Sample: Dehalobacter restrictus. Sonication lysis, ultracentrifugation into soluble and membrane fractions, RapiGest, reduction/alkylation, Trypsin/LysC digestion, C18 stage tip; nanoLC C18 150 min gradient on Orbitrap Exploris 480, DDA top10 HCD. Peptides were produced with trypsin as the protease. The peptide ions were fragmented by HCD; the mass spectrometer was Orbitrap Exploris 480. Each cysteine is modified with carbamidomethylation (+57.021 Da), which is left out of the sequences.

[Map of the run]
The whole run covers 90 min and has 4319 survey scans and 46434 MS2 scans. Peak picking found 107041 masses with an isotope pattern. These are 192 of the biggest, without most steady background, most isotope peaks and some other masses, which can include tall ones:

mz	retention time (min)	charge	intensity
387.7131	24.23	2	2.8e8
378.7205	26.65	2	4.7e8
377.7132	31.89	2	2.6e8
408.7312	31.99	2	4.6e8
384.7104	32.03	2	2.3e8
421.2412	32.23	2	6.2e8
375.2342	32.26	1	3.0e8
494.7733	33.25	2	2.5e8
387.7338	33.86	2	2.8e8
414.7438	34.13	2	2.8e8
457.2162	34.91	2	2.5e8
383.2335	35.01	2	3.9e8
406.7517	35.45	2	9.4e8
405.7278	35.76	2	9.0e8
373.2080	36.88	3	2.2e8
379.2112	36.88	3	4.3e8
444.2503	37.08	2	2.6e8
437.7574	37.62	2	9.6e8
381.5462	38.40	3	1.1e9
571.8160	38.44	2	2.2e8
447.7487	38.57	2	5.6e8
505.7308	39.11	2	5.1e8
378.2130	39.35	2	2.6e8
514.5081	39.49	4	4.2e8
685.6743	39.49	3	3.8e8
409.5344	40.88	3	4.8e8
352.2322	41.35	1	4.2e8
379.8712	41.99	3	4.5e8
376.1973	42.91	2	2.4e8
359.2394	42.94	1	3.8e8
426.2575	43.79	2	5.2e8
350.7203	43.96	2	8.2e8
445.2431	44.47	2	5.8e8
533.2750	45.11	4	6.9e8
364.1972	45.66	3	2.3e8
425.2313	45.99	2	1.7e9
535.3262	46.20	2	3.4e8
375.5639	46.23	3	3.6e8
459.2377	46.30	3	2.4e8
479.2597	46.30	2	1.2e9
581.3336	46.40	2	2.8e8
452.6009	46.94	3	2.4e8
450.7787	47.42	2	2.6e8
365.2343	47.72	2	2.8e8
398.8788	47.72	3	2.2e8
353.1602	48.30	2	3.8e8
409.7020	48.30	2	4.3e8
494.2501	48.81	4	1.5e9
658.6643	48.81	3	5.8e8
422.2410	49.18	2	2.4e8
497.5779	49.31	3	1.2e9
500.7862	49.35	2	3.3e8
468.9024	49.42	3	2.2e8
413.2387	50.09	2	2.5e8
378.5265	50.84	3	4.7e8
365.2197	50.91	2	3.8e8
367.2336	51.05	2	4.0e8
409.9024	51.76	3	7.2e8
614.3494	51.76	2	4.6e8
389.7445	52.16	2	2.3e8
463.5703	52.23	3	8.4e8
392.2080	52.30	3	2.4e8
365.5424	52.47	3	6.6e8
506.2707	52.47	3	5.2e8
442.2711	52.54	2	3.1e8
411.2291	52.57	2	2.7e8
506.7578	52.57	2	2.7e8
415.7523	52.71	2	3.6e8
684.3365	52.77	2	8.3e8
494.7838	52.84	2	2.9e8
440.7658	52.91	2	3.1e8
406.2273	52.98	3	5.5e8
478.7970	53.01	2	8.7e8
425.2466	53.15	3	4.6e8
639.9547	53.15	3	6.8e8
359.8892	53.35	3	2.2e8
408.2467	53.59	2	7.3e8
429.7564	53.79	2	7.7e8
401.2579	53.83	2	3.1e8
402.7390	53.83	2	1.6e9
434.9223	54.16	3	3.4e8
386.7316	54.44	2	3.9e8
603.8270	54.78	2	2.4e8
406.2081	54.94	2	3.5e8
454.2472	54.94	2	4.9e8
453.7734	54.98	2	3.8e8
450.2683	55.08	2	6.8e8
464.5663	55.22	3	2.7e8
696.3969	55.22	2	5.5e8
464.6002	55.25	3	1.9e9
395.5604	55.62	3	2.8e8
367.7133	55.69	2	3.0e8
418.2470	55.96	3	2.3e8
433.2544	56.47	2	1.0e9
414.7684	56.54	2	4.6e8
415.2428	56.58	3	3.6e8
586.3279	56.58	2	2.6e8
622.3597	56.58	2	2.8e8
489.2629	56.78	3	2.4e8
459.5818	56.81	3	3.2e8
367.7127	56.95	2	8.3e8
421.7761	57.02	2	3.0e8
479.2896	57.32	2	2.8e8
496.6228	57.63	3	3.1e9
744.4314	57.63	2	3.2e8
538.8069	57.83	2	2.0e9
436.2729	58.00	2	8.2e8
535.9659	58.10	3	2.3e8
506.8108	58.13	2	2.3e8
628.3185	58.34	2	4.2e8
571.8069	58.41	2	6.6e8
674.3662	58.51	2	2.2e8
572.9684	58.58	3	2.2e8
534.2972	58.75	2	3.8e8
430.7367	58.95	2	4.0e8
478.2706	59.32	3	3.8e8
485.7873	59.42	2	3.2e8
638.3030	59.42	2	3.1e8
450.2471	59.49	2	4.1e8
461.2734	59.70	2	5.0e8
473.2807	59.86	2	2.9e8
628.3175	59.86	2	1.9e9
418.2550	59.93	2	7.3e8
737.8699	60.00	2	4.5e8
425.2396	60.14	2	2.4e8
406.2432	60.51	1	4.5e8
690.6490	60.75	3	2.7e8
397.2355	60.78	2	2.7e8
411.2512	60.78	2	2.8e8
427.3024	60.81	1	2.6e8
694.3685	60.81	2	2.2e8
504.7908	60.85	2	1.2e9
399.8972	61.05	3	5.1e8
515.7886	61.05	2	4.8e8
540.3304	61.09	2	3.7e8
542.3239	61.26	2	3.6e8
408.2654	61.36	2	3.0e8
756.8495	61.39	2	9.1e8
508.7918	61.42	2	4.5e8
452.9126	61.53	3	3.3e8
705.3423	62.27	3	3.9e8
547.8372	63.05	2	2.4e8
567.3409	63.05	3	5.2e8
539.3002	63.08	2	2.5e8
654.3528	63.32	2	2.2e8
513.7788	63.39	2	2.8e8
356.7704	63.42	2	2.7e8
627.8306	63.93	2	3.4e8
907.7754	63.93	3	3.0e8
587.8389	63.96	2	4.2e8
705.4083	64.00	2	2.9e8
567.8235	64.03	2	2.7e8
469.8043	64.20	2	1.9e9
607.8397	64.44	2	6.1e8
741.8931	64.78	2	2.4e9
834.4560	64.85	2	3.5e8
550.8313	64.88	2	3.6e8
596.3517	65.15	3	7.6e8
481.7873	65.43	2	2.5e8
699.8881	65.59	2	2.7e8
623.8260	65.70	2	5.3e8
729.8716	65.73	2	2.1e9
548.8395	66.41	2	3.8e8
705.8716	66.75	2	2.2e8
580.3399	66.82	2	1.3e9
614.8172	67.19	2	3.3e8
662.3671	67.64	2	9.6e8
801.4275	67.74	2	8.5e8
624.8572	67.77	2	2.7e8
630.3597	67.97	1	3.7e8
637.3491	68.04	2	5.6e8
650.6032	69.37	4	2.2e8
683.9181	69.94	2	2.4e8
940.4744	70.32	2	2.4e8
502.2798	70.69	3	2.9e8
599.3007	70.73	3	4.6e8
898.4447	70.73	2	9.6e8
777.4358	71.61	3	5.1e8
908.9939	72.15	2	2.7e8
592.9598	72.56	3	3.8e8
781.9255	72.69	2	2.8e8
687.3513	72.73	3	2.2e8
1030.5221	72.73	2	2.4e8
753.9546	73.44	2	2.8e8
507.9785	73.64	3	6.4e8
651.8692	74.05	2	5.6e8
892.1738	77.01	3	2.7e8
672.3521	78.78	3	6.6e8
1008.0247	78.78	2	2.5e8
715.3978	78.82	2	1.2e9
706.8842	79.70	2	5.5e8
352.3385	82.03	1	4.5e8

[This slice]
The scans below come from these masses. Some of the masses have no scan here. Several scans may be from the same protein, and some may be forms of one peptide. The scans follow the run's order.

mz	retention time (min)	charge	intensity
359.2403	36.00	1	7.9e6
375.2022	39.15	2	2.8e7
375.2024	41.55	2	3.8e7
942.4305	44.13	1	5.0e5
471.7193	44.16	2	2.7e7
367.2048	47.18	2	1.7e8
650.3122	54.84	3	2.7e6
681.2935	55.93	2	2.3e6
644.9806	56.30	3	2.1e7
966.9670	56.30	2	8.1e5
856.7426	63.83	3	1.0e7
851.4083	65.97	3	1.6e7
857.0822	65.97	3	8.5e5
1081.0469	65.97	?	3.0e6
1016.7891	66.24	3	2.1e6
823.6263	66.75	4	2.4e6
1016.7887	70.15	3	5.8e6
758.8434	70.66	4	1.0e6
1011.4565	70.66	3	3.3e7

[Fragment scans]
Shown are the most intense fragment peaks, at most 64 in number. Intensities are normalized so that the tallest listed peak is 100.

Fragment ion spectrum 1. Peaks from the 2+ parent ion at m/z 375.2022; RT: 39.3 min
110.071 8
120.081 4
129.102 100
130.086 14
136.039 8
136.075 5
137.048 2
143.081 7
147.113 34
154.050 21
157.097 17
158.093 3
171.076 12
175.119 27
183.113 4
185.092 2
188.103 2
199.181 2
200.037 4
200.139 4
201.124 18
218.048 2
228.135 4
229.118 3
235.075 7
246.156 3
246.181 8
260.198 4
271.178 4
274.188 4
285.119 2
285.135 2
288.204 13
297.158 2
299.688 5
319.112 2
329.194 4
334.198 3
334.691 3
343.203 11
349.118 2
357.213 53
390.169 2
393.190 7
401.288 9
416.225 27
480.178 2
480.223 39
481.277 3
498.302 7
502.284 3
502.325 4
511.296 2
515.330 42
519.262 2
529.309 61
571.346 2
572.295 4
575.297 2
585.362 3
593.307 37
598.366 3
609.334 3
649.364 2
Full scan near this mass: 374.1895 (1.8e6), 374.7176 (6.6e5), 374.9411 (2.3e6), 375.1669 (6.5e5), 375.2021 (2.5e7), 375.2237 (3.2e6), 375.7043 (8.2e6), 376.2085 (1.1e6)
Fragment assignments: 175.119 [y1]; 246.156 [y2]; 393.190 [y3]; 480.223 [y4]; 593.307 [y5]; 297.158 [y5^2+]; 157.097 [b2]; 357.213 [b4]; 158.093 [y1-17]; 329.194 [y3-64]; 416.225 [y4-64]; 529.309 [y5-64]; 575.297 [y5-18]; 129.102 [a2]; 343.203 [parent-64^2+]; 183.113 [int LS-18]; 201.124 [int LS]; 235.075 [int SM[Oxidation]]
Sequences that fit: {"GVLSM[Oxidation]AR": "uncertain", "GVISM[Oxidation]AR": "outside chance"}
The I/L forms fit the peaks equally well.
From: Peptidyl-prolyl cis-trans isomerase (GQ588_03165, A0A857DGW0)

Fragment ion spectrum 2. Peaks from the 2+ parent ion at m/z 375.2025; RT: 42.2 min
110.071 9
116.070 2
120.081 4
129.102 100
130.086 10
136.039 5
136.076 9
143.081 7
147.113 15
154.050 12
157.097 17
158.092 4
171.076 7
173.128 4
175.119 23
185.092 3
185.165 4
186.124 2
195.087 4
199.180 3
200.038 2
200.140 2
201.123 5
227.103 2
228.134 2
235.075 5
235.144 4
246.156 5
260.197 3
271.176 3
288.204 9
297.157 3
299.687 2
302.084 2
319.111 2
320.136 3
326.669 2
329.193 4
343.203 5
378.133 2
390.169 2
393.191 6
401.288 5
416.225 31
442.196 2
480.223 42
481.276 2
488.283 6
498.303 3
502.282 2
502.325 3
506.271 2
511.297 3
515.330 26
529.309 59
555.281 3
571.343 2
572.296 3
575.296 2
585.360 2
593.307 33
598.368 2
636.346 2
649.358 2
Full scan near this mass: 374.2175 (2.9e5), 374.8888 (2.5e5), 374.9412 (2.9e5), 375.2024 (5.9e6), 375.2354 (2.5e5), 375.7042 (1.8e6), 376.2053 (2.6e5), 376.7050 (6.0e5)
Fragment assignments: 175.119 [y1]; 246.156 [y2]; 393.191 [y3]; 480.223 [y4]; 593.307 [y5]; 297.157 [y5^2+]; 157.097 [b2]; 158.092 [y1-17]; 329.193 [y3-64]; 416.225 [y4-64]; 529.309 [y5-64]; 129.102 [a2]; 343.203 [parent-64^2+]; 173.128 [int LS-28]; 201.123 [int LS]; 235.075 [int SM[Oxidation]]
Sequences that fit: {"GVLSM[Oxidation]AR": "uncertain", "GVISM[Oxidation]AR": "outside chance"}
The I/L forms fit the peaks equally well.
From: Peptidyl-prolyl cis-trans isomerase (GQ588_03165, A0A857DGW0)

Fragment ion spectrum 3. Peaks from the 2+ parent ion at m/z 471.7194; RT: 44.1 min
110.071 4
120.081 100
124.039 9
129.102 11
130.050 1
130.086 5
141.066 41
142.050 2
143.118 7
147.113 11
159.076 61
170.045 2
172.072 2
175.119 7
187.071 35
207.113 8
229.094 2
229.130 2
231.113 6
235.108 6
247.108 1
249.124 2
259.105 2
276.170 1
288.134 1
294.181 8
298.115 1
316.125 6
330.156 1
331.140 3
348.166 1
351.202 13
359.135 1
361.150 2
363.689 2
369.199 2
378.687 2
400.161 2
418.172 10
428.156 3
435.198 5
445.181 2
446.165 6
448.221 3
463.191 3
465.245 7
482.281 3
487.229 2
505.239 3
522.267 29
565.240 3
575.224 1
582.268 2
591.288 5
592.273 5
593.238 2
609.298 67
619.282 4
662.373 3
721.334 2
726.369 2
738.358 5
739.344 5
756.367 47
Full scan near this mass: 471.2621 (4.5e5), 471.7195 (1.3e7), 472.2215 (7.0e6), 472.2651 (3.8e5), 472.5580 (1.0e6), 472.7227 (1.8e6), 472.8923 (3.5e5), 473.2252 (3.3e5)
Fragment assignments: 147.113 [y1]; 294.181 [y2]; 351.202 [y3]; 465.245 [y4]; 522.267 [y5]; 609.298 [y6]; 756.367 [y7]; 378.687 [y7^2+]; 187.071 [b2]; 129.102 [y1-18]; 130.086 [y1-17]; 276.170 [y2-18]; 448.221 [y4-17]; 505.239 [y5-17]; 591.288 [y6-18]; 592.273 [y6-17]; 738.358 [y7-18]; 739.344 [y7-17]; 316.125 [b3-18]; 159.076 [a2]; 172.072 [int GN]; 207.113 [int FS-28]; 229.094 [int GNG]; 235.108 [int FS]; 259.105 [int SGN]; 120.081 [F immonium]
Sequences that fit: {"GEFSGNGFK": "secure"}
From: Peptidyl-prolyl cis-trans isomerase (GQ588_03165, A0A857DGW0)

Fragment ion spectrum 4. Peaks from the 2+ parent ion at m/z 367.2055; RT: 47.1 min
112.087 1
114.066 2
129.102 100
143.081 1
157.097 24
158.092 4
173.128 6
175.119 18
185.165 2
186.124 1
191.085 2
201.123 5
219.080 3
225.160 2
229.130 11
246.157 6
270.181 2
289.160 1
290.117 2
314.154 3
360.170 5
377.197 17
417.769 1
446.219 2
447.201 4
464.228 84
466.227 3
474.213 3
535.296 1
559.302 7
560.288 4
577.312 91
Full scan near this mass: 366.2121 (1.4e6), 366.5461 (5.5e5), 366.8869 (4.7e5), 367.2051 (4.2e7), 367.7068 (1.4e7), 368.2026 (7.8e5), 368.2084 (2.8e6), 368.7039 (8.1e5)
Fragment assignments: 175.119 [y1]; 246.157 [y2]; 377.197 [y3]; 464.228 [y4]; 577.312 [y5]; 289.160 [y5^2+]; 157.097 [b2]; 270.181 [b3]; 158.092 [y1-17]; 229.130 [y2-17]; 360.170 [y3-17]; 446.219 [y4-18]; 447.201 [y4-17]; 560.288 [y5-17]; 129.102 [a2]; 173.128 [int LS-28]; 191.085 [int SM-28]; 201.123 [int LS]; 219.080 [int SM]; 290.117 [int SMA]; 112.087 [R-17 immonium]
Sequences that fit: {"GVLSMAR": "uncertain", "GVISMAR": "outside chance"}
The I/L forms fit the peaks equally well.
From: Peptidyl-prolyl cis-trans isomerase (GQ588_03165, A0A857DGW0)

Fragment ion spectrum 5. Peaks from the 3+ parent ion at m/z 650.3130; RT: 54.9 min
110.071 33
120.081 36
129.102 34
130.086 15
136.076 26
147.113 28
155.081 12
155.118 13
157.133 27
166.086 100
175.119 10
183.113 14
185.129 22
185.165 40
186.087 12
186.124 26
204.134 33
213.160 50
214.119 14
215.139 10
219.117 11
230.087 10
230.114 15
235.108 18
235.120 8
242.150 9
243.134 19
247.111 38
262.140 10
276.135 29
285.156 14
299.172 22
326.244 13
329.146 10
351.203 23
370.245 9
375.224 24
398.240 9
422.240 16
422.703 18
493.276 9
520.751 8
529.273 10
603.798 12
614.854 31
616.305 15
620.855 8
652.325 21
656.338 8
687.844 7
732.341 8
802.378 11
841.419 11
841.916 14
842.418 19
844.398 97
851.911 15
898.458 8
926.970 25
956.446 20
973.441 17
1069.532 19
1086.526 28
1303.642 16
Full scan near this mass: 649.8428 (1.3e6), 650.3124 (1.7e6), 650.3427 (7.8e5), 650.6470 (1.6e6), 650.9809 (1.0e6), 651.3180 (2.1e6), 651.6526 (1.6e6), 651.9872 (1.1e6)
Fragment assignments: 147.113 [y1]; 204.134 [y2]; 351.203 [y3]; 422.240 [y4]; 493.276 [y5]; 656.338 [y6]; 841.419 [y8]; 956.446 [y9]; 1069.532 [y10]; 603.798 [y11^2+]; 1303.642 [y12]; 652.325 [y12^2+]; 687.844 [y13^2+]; 802.378 [y15^2+]; 851.911 [y16^2+]; 247.111 [b2]; 129.102 [y1-18]; 130.086 [y1-17]; 186.124 [y2-18]; 183.113 [b2-64]; 219.117 [a2]; 276.135 [int AFG]; 329.146 [int VND]; 110.071 [H immonium]; 120.081 [F immonium]; 136.076 [Y immonium]
Sequences that fit: {"VM[Oxidation]VNDAPHLDGQYAAFGK": "secure"}
From: Peptidyl-prolyl cis-trans isomerase (GQ588_03165, A0A857DGW0)

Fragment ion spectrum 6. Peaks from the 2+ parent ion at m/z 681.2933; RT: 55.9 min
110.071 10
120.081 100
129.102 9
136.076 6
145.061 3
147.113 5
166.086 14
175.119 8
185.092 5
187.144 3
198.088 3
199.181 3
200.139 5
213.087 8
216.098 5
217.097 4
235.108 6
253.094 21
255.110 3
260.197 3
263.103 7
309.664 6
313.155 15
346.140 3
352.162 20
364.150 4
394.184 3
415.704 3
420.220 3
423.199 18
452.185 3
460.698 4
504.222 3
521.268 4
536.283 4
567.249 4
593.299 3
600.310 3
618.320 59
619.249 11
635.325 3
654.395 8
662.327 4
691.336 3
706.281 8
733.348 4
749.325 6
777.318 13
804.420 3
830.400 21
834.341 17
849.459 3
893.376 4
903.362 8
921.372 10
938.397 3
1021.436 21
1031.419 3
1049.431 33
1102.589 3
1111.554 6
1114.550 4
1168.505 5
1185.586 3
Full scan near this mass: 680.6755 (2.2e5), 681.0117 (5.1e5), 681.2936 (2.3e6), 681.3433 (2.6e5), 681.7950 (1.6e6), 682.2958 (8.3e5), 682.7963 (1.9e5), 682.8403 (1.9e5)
Fragment assignments: 166.086 [y1]; 313.155 [y2]; 504.222 [b4]; 619.249 [b5]; 706.281 [b6]; 777.318 [b7]; 834.341 [b8]; 921.372 [b9]; 1049.431 [b10]; 423.199 [y3-18]; 903.362 [b9-18]; 452.185 [b9-18^2+]; 1031.419 [b10-18]; 749.325 [a7]; 893.376 [a9]; 1021.436 [a10]; 145.061 [int GS]; 198.088 [int SQ-18]; 216.098 [int SQ]; 120.081 [F immonium]
Sequences that fit: {"SRMEDSAGSQFF": "secure"}
From: Peptidyl-prolyl cis-trans isomerase (GQ588_03165, A0A857DGW0)

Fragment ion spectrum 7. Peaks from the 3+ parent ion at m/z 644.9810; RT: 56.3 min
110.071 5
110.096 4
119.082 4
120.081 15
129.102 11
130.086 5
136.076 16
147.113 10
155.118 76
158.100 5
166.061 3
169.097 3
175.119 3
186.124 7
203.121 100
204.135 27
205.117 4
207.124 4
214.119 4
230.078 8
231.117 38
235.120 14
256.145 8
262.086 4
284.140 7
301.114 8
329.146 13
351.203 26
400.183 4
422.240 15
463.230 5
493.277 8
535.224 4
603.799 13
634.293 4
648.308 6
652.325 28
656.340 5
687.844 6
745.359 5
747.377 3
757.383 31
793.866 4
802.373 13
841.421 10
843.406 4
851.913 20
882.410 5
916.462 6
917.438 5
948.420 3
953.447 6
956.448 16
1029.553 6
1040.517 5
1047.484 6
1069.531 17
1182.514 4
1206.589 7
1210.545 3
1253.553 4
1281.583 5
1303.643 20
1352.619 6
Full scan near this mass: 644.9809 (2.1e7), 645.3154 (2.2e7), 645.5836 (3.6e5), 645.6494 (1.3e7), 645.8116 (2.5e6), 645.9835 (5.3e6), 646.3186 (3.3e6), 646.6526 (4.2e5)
Relative to scan 5, the neutral mass is about 16.00 Da lighter. The peaks in common include scan 5's y9, y10, y11^2+, y12, y12^2+, y13^2+, y15^2+ and y16^2+. Moved by the same mass: that scan's b2 to 231.117.
Fragment assignments: 147.113 [y1]; 204.135 [y2]; 351.203 [y3]; 422.240 [y4]; 493.277 [y5]; 656.340 [y6]; 841.421 [y8]; 956.448 [y9]; 1069.531 [y10]; 1206.589 [y11]; 603.799 [y11^2+]; 1303.643 [y12]; 652.325 [y12^2+]; 687.844 [y13^2+]; 745.359 [y14^2+]; 802.373 [y15^2+]; 851.913 [y16^2+]; 917.438 [y17^2+]; 231.117 [b2]; 129.102 [y1-18]; 130.086 [y1-17]; 186.124 [y2-18]; 793.866 [y15-17^2+]; 843.406 [y16-17^2+]; 203.121 [a2]; 169.097 [int AP]; 207.124 [int PH-28]; 214.119 [int VN]; 230.078 [int ND]; 235.120 [int PH]; 301.114 [int NDA]; 329.146 [int VND]; 400.183 [int VNDA]; 463.230 [int PHLD]; 648.308 [int PHLDGQ]; 110.071 [H immonium]; 120.081 [F immonium]; 136.076 [Y immonium]
Sequences that fit: {"VMVNDAPHLDGQYAAFGK": "secure"}
From: Peptidyl-prolyl cis-trans isomerase (GQ588_03165, A0A857DGW0)

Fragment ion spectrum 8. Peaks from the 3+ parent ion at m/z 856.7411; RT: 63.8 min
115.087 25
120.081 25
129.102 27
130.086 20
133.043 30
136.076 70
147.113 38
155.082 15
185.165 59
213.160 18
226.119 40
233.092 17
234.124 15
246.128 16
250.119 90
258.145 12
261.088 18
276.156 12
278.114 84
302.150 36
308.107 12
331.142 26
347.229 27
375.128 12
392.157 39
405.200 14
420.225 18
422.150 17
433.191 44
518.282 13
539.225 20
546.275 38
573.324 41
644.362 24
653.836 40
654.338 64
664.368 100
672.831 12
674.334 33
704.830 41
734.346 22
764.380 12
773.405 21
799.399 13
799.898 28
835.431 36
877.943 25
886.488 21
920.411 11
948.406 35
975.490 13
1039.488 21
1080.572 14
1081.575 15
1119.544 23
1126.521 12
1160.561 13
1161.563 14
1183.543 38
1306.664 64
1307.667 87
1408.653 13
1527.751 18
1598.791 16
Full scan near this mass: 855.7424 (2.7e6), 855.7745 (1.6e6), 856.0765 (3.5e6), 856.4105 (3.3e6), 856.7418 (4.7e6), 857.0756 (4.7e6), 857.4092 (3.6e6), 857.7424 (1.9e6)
Fragment assignments: 147.113 [y1]; 347.229 [y3]; 664.368 [y6]; 835.431 [y8]; 1039.488 [y10]; 1126.521 [y11]; 1183.543 [y12]; 1408.653 [y14]; 704.830 [y14^2+]; 213.160 [b2]; 886.488 [b8]; 1160.561 [b11]; 129.102 [y1-18]; 130.086 [y1-17]; 975.490 [y10-64]; 1119.544 [y12-64]; 672.831 [y14-64^2+]; 185.165 [a2]; 302.150 [int PGF]; 433.191 [int PGFM]; 546.275 [int PGFMI]; 674.334 [int PGFMIQ]; 120.081 [F immonium]; 133.043 [C(cam) immonium]; 136.076 [Y immonium]; 1161.563 [b11 iso1]
Sequences that fit: {"VIPGFMIQGGCPQGSGM[Oxidation]GNPGYSIK": "probable"}
From: Peptidyl-prolyl cis-trans isomerase (GQ588_03165, A0A857DGW0)

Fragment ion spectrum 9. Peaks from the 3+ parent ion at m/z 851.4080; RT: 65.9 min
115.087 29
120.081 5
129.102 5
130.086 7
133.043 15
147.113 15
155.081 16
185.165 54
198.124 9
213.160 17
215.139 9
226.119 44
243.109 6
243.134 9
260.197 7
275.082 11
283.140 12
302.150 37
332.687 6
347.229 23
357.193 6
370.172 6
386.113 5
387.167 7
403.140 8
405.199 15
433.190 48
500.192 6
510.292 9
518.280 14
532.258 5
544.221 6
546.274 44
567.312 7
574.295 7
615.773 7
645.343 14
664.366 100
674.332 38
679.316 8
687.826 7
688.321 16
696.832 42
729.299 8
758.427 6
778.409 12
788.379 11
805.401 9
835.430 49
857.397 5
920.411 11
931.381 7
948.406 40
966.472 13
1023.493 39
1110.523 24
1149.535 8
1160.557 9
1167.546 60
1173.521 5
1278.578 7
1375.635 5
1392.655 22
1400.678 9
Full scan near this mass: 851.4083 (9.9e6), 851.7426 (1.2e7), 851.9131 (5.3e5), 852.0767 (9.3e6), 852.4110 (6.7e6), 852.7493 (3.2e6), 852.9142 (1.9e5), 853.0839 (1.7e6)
Against scan 8, this peptide measures about 16.00 Da lighter. The peaks in common include that scan's b2, b11, y1, y3, y6 and y8. Shifted by that mass, divided by the ion's charge: scan 8's y10 to 1023.493, y11 to 1110.523, y12 to 1167.546, y14 to 1392.655, y14^2+ to 696.832.
Fragment assignments: 147.113 [y1]; 260.197 [y2]; 347.229 [y3]; 510.292 [y4]; 567.312 [y5]; 664.366 [y6]; 332.687 [y6^2+]; 778.409 [y7]; 835.430 [y8]; 966.472 [y9]; 1023.493 [y10]; 1110.523 [y11]; 1167.546 [y12]; 1392.655 [y14]; 696.832 [y14^2+]; 213.160 [b2]; 645.343 [b6]; 758.427 [b7]; 1160.557 [b11]; 129.102 [y1-18]; 130.086 [y1-17]; 1149.535 [y12-18]; 1278.578 [y13-17]; 1375.635 [y14-17]; 687.826 [y14-18^2+]; 688.321 [y14-17^2+]; 185.165 [a2]; 155.081 [int PG]; 198.124 [int PQ-28]; 226.119 [int PQ]; 243.109 [int QGG]; 275.082 [int GGC]; 283.140 [int PQG]; 302.150 [int PGF]; 370.172 [int PQGS]; 403.140 [int QGGC]; 433.190 [int PGFM]; 546.274 [int PGFMI]; 674.332 [int PGFMIQ]; 120.081 [F immonium]; 133.043 [C(cam) immonium]
Sequences that fit: {"VIPGFMIQGGCPQGSGMGNPGYSIK": "secure"}
From: Peptidyl-prolyl cis-trans isomerase (GQ588_03165, A0A857DGW0)

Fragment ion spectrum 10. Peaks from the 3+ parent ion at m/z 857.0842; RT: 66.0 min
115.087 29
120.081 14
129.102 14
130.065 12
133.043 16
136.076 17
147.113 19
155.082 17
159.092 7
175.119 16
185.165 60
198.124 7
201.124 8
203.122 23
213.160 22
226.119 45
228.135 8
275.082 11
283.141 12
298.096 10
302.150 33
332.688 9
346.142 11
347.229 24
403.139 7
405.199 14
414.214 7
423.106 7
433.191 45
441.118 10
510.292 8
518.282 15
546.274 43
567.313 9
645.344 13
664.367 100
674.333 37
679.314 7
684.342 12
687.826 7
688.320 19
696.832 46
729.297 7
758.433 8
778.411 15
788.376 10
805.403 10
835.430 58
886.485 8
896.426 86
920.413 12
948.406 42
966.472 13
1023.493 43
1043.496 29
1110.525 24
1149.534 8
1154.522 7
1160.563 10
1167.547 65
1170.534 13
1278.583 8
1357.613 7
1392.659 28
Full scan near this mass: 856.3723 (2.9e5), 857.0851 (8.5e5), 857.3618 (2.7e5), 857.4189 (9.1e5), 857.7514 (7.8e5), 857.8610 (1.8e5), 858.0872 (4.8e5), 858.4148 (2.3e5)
Fragment assignments: 147.113 [y1]; 347.229 [y3]; 510.292 [y4]; 567.313 [y5]; 664.367 [y6]; 332.688 [y6^2+]; 778.411 [y7]; 835.430 [y8]; 966.472 [y9]; 1023.493 [y10]; 1110.525 [y11]; 1167.547 [y12]; 1392.659 [y14]; 696.832 [y14^2+]; 213.160 [b2]; 129.102 [y1-18]; 1149.534 [y12-18]; 1278.583 [y13-17]; 687.826 [y14-18^2+]; 688.320 [y14-17^2+]; 185.165 [a2]; 155.082 [int PG]; 198.124 [int PQ-28]; 201.124 [int SI]; 226.119 [int PQ]; 275.082 [int GGC]; 283.141 [int PQG]; 302.150 [int PGF]; 403.139 [int QGGC]; 120.081 [F immonium]; 133.043 [C(cam) immonium]; 136.076 [Y immonium]
Sequences that fit: {"VIPGFM[Oxidation]IQGGCPQGSGMGNPGYSIK at M+1": "favoured", "VIPGFMIQGGCP[Oxidation]QGSGMGNPGYSIK at M+1": "outside chance"}
The fragments leave the site open.
From: Peptidyl-prolyl cis-trans isomerase (GQ588_03165, A0A857DGW0)

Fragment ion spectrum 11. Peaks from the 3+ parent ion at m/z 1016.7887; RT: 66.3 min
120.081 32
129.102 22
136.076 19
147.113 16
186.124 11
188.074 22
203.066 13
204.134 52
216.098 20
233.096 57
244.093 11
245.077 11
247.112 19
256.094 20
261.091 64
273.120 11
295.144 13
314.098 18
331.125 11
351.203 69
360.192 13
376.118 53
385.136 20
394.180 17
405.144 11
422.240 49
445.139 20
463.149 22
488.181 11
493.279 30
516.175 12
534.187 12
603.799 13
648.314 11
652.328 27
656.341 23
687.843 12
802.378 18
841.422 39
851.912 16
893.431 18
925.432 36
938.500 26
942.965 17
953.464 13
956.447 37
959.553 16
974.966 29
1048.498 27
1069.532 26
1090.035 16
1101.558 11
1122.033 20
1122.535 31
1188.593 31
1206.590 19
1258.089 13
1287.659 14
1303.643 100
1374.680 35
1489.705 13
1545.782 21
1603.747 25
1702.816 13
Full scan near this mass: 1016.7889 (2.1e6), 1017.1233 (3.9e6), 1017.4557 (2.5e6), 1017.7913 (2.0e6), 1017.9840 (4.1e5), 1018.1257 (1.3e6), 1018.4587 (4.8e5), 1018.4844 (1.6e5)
Compared with scan 5, this peptide measures about 1099.43 Da heavier. Shared peaks include that scan's y9, y10, y11^2+, y12, y12^2+, y13^2+, y15^2+ and y16^2+.
Fragment assignments: 147.113 [y1]; 204.134 [y2]; 351.203 [y3]; 422.240 [y4]; 493.279 [y5]; 656.341 [y6]; 841.422 [y8]; 956.447 [y9]; 1069.532 [y10]; 1206.590 [y11]; 603.799 [y11^2+]; 1303.643 [y12]; 652.328 [y12^2+]; 1374.680 [y13]; 687.843 [y13^2+]; 1489.705 [y14]; 1603.747 [y15]; 802.378 [y15^2+]; 1702.816 [y16]; 851.912 [y16^2+]; 925.432 [y17^2+]; 974.966 [y18^2+]; 1048.498 [y19^2+]; 1122.033 [y20^2+]; 1258.089 [y23^2+]; 261.091 [b2]; 376.118 [b3]; 463.149 [b4]; 534.187 [b5]; 129.102 [y1-18]; 186.124 [y2-18]; 893.431 [y17-64^2+]; 942.965 [y18-64^2+]; 1090.035 [y20-64^2+]; 445.139 [b4-18]; 516.175 [b5-18]; 233.096 [a2]; 203.066 [int DS]; 216.098 [int SQ]; 245.077 [int ED]; 247.112 [int VM[Oxidation]]; 273.120 [int GSQ]; 295.144 [int FF]; 331.125 [int DSAG]; 394.180 [int FVM[Oxidation]]; 648.314 [int PHLDGQ]; 120.081 [F immonium]; 136.076 [Y immonium]; 1122.535 [y20^2+ iso1]
Sequences that fit: {"MEDSAGSQFFVM[Oxidation]VNDAPHLDGQYAAFGK": "secure"}
From: Peptidyl-prolyl cis-trans isomerase (GQ588_03165, A0A857DGW0)
Probable co-eluting peptide: NEVM[Oxidation]EQVSYPALFEAYK, 2+, precursor 1017.48. Ions: 244.093 [b2]; 938.500 [y8]; 1101.558 [y9]; 1188.593 [y10]; 1287.659 [y11]

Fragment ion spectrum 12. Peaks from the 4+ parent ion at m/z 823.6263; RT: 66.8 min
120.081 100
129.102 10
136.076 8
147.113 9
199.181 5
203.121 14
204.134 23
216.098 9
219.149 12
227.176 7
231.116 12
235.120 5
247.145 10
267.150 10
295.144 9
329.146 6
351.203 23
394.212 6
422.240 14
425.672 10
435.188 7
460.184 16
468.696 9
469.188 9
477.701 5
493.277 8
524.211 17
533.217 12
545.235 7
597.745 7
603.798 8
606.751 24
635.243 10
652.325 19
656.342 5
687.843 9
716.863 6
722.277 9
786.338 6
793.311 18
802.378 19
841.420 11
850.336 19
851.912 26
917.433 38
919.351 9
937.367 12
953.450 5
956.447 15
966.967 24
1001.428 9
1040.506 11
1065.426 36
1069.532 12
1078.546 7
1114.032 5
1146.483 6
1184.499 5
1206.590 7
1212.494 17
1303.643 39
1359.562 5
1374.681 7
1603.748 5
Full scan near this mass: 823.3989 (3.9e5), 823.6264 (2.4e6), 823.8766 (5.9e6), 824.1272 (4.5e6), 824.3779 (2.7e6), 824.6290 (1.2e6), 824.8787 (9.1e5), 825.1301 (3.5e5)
Compared with scan 11, the neutral mass is about 243.13 Da heavier. Recurring here: that scan's y11^2+, y12, y12^2+, y13, y13^2+, y15, y15^2+ and y16^2+.
Fragment assignments: 147.113 [y1]; 204.134 [y2]; 351.203 [y3]; 422.240 [y4]; 493.277 [y5]; 247.145 [y5^2+]; 656.342 [y6]; 841.420 [y8]; 956.447 [y9]; 1069.532 [y10]; 1206.590 [y11]; 603.798 [y11^2+]; 1303.643 [y12]; 652.325 [y12^2+]; 1374.681 [y13]; 687.843 [y13^2+]; 1603.748 [y15]; 802.378 [y15^2+]; 851.912 [y16^2+]; 917.433 [y17^2+]; 966.967 [y18^2+]; 1040.506 [y19^2+]; 1114.032 [y20^2+]; 635.243 [b5]; 722.277 [b6]; 793.311 [b7]; 850.336 [b8]; 425.672 [b8^2+]; 937.367 [b9]; 469.188 [b9^2+]; 1065.426 [b10]; 533.217 [b10^2+]; 1212.494 [b11]; 606.751 [b11^2+]; 1359.562 [b12]; 129.102 [y1-18]; 919.351 [b9-18]; 460.184 [b9-18^2+]; 1001.428 [b10-64]; 524.211 [b10-18^2+]; 597.745 [b11-18^2+]; 786.338 [b14-18^2+]; 1184.499 [a11]; 203.121 [int VM-28]; 216.098 [int SQ]; 231.116 [int VM]; 235.120 [int PH]; 267.150 [int FF-28]; 295.144 [int FF]; 329.146 [int VND]; 394.212 [int FFV]; 120.081 [F immonium]; 136.076 [Y immonium]
Sequences that fit: {"SRM[Oxidation]EDSAGSQFFVMVNDAPHLDGQYAAFGK": "secure"}
From: Peptidyl-prolyl cis-trans isomerase (GQ588_03165, A0A857DGW0)

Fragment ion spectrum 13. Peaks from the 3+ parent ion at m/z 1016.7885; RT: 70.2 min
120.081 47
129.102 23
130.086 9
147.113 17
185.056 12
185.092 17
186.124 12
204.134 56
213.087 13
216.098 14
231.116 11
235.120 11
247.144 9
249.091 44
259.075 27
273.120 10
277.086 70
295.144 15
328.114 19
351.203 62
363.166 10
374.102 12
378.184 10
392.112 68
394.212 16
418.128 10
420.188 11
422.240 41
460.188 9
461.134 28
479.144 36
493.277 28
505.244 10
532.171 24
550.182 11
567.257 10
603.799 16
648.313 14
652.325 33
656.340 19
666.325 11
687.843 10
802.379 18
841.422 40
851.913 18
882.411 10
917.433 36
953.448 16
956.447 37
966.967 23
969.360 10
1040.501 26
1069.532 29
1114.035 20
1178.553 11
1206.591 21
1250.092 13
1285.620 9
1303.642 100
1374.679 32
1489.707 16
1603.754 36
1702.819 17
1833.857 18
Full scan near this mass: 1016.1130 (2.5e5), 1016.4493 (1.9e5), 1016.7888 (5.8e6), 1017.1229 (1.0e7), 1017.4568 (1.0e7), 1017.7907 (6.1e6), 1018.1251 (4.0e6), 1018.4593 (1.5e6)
Same precursor as scan 11, but 4 min later. A modification may sit on another residue here, which would move the fragments between the two sites. Shared peaks include that scan's y12^2+, y13, y13^2+, y14, y15, y15^2+, y16 and y16^2+.
Fragment assignments: 147.113 [y1]; 204.134 [y2]; 351.203 [y3]; 422.240 [y4]; 493.277 [y5]; 247.144 [y5^2+]; 656.340 [y6]; 841.422 [y8]; 956.447 [y9]; 1069.532 [y10]; 1206.591 [y11]; 603.799 [y11^2+]; 1303.642 [y12]; 652.325 [y12^2+]; 1374.679 [y13]; 687.843 [y13^2+]; 1489.707 [y14]; 1603.754 [y15]; 802.379 [y15^2+]; 1702.819 [y16]; 851.913 [y16^2+]; 1833.857 [y17]; 917.433 [y17^2+]; 966.967 [y18^2+]; 1040.501 [y19^2+]; 1114.035 [y20^2+]; 1250.092 [y23^2+]; 1285.620 [y24^2+]; 277.086 [b2]; 392.112 [b3]; 479.144 [b4]; 550.182 [b5]; 969.360 [b9]; 129.102 [y1-18]; 130.086 [y1-17]; 186.124 [y2-18]; 213.087 [b2-64]; 259.075 [b2-18]; 328.114 [b3-64]; 374.102 [b3-18]; 461.134 [b4-18]; 532.171 [b5-18]; 249.091 [a2]; 216.098 [int SQ]; 231.116 [int VM]; 235.120 [int PH]; 273.120 [int GSQ]; 295.144 [int FF]; 363.166 [int SQF]; 378.184 [int FVM]; 394.212 [int FFV]; 420.188 [int GSQF]; 460.188 [int MVND]; 648.313 [int PHLDGQ]; 120.081 [F immonium]
Sequences that fit: {"M[Oxidation]EDSAGSQFFVMVNDAPHLDGQYAAFGK": "secure"}
From: Peptidyl-prolyl cis-trans isomerase (GQ588_03165, A0A857DGW0)

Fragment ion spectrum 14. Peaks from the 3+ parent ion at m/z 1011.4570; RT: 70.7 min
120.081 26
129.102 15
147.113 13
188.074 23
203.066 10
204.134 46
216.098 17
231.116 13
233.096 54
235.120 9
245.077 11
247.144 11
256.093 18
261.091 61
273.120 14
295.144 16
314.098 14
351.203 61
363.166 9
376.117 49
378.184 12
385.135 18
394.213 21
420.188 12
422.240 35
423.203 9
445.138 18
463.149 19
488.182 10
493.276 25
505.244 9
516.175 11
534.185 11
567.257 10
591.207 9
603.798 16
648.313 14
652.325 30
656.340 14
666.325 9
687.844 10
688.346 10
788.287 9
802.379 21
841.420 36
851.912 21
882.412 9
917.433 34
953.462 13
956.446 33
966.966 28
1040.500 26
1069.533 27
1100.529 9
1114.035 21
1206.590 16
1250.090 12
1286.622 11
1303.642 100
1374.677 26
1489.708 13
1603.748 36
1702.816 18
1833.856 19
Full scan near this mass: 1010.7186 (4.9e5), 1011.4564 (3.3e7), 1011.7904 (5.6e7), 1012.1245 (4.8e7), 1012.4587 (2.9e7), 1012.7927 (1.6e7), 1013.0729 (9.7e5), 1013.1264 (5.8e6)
Against scan 13, this peptide measures about 15.99 Da lighter. Recurring here: that scan's y16, y16^2+, y17, y17^2+, y18^2+, y19^2+, y20^2+ and y23^2+. Shifted by that mass: scan 13's b2 to 261.091, b3 to 376.117, b4 to 463.149, b5 to 534.185.
Fragment assignments: 147.113 [y1]; 204.134 [y2]; 351.203 [y3]; 422.240 [y4]; 493.276 [y5]; 247.144 [y5^2+]; 656.340 [y6]; 841.420 [y8]; 956.446 [y9]; 1069.533 [y10]; 1206.590 [y11]; 603.798 [y11^2+]; 1303.642 [y12]; 652.325 [y12^2+]; 1374.677 [y13]; 687.844 [y13^2+]; 1489.708 [y14]; 1603.748 [y15]; 802.379 [y15^2+]; 1702.816 [y16]; 851.912 [y16^2+]; 1833.856 [y17]; 917.433 [y17^2+]; 966.966 [y18^2+]; 1040.500 [y19^2+]; 1114.035 [y20^2+]; 1250.090 [y23^2+]; 261.091 [b2]; 376.117 [b3]; 463.149 [b4]; 534.185 [b5]; 591.207 [b6]; 129.102 [y1-18]; 1286.622 [y12-17]; 445.138 [b4-18]; 516.175 [b5-18]; 788.287 [b8-18]; 233.096 [a2]; 203.066 [int DS]; 216.098 [int SQ]; 231.116 [int VM]; 235.120 [int PH]; 245.077 [int ED]; 273.120 [int GSQ]; 295.144 [int FF]; 363.166 [int SQF]; 378.184 [int FVM]; 394.213 [int FFV]; 420.188 [int GSQF]; 423.203 [int QFF]; 648.313 [int PHLDGQ]; 120.081 [F immonium]; 688.346 [y13^2+ iso1]
Sequences that fit: {"MEDSAGSQFFVMVNDAPHLDGQYAAFGK": "secure"}
From: Peptidyl-prolyl cis-trans isomerase (GQ588_03165, A0A857DGW0)

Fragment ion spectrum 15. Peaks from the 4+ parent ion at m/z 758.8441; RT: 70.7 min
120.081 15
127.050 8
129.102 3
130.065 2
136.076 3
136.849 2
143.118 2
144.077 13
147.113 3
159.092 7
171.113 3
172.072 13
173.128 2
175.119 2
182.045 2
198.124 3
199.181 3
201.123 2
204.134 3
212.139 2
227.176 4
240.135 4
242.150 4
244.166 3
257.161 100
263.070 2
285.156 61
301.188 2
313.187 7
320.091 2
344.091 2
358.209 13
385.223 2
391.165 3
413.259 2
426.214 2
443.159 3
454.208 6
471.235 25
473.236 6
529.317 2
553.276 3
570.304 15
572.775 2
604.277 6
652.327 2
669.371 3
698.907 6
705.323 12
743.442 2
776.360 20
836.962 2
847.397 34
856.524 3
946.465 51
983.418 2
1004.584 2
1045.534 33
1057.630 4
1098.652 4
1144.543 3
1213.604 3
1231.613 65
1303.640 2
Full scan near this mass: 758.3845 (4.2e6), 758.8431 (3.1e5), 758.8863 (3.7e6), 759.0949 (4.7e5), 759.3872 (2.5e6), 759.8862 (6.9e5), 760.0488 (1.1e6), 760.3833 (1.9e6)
The same neutral mass as scan 14, at another charge and at about the same time. Shared peaks include that scan's y1, y2, y12 and y12^2+.
Fragment assignments: 147.113 [y1]; 204.134 [y2]; 1303.640 [y12]; 652.327 [y12^2+]; 129.102 [y1-18]; 120.081 [F immonium]; 136.076 [Y immonium]
Sequences that fit: {"MEDSAGSQFFVMVNDAPHLDGQYAAFGK": "uncertain"}
From: Peptidyl-prolyl cis-trans isomerase (GQ588_03165, A0A857DGW0), if the peptide is right

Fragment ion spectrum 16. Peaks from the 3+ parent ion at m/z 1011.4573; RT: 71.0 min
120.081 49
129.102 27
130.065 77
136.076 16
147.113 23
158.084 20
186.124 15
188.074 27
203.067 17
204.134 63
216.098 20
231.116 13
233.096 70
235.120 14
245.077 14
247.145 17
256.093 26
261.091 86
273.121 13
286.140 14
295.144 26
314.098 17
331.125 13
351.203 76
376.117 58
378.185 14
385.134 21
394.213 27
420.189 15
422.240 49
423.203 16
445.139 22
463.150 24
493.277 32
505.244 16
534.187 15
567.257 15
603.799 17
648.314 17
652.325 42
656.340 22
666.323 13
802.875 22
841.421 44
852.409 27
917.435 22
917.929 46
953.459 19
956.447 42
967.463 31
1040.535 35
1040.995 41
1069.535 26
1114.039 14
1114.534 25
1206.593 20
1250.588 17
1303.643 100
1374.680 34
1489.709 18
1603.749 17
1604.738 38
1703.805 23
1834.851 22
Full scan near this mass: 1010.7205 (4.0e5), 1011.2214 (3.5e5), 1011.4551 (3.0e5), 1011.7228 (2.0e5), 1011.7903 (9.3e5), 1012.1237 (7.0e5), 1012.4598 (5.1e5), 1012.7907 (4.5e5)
The same precursor as scan 14 and at about the same time. Shared peaks include scan 14's y11^2+, y12, y12^2+, y13, y14, y15, y17^2+ and y20^2+.
Fragment assignments: 147.113 [y1]; 204.134 [y2]; 351.203 [y3]; 422.240 [y4]; 493.277 [y5]; 247.145 [y5^2+]; 656.340 [y6]; 841.421 [y8]; 956.447 [y9]; 1069.535 [y10]; 1206.593 [y11]; 603.799 [y11^2+]; 1303.643 [y12]; 652.325 [y12^2+]; 1374.680 [y13]; 1489.709 [y14]; 1603.749 [y15]; 917.435 [y17^2+]; 1114.039 [y20^2+]; 261.091 [b2]; 376.117 [b3]; 463.150 [b4]; 534.187 [b5]; 129.102 [y1-18]; 186.124 [y2-18]; 445.139 [b4-18]; 233.096 [a2]; 203.067 [int DS]; 216.098 [int SQ]; 231.116 [int VM]; 235.120 [int PH]; 245.077 [int ED]; 273.121 [int GSQ]; 286.140 [int LDG]; 295.144 [int FF]; 331.125 [int DSAG]; 378.185 [int FVM]; 394.213 [int FFV]; 420.189 [int GSQF]; 423.203 [int QFF]; 648.314 [int PHLDGQ]; 120.081 [F immonium]; 136.076 [Y immonium]; 917.929 [y17^2+ iso1]; 1114.534 [y20^2+ iso1]
Sequences that fit: {"MEDSAGSQFFVMVNDAPHLDGQYAAFGK": "secure"}
From: Peptidyl-prolyl cis-trans isomerase (GQ588_03165, A0A857DGW0)

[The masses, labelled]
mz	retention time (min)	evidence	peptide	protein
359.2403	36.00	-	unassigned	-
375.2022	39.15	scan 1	GVLSM[Oxidation]AR (I or L uncertain)	Peptidyl-prolyl cis-trans isomerase (A0A857DGW0)
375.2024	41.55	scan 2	GVLSM[Oxidation]AR (I or L uncertain)	Peptidyl-prolyl cis-trans isomerase (A0A857DGW0)
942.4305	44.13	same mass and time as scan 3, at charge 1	GEFSGNGFK	Peptidyl-prolyl cis-trans isomerase (A0A857DGW0)
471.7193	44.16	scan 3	GEFSGNGFK	Peptidyl-prolyl cis-trans isomerase (A0A857DGW0)
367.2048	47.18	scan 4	GVLSMAR (I or L uncertain)	Peptidyl-prolyl cis-trans isomerase (A0A857DGW0)
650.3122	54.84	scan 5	VM[Oxidation]VNDAPHLDGQYAAFGK	Peptidyl-prolyl cis-trans isomerase (A0A857DGW0)
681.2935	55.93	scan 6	SRMEDSAGSQFF	Peptidyl-prolyl cis-trans isomerase (A0A857DGW0)
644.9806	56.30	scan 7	VMVNDAPHLDGQYAAFGK	Peptidyl-prolyl cis-trans isomerase (A0A857DGW0)
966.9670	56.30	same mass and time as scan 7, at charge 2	VMVNDAPHLDGQYAAFGK	Peptidyl-prolyl cis-trans isomerase (A0A857DGW0)
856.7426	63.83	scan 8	VIPGFMIQGGCPQGSGM[Oxidation]GNPGYSIK	Peptidyl-prolyl cis-trans isomerase (A0A857DGW0)
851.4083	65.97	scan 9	VIPGFMIQGGCPQGSGMGNPGYSIK	Peptidyl-prolyl cis-trans isomerase (A0A857DGW0)
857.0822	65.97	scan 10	VIPGFM[Oxidation]IQGGCPQGSGMGNPGYSIK at M+1 (site uncertain)	Peptidyl-prolyl cis-trans isomerase (A0A857DGW0)
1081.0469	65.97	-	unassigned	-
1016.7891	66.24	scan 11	MEDSAGSQFFVM[Oxidation]VNDAPHLDGQYAAFGK	Peptidyl-prolyl cis-trans isomerase (A0A857DGW0)
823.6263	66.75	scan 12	SRM[Oxidation]EDSAGSQFFVMVNDAPHLDGQYAAFGK	Peptidyl-prolyl cis-trans isomerase (A0A857DGW0)
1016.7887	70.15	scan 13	M[Oxidation]EDSAGSQFFVMVNDAPHLDGQYAAFGK	Peptidyl-prolyl cis-trans isomerase (A0A857DGW0)
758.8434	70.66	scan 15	MEDSAGSQFFVMVNDAPHLDGQYAAFGK (uncertain)	Peptidyl-prolyl cis-trans isomerase (A0A857DGW0), if the peptide is right
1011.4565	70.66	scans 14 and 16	MEDSAGSQFFVMVNDAPHLDGQYAAFGK	Peptidyl-prolyl cis-trans isomerase (A0A857DGW0)

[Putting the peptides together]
- Scans 1, 2, 3, 4, 5, 6, 7, 8, 9, 10, 11, 12, 13, 14 and 16: 7 peptides of Peptidyl-prolyl cis-trans isomerase (GQ588_03165, A0A857DGW0). These scans cover residues 49-82 and 90-126 of its 172 residues. Scan 15 may belong here too.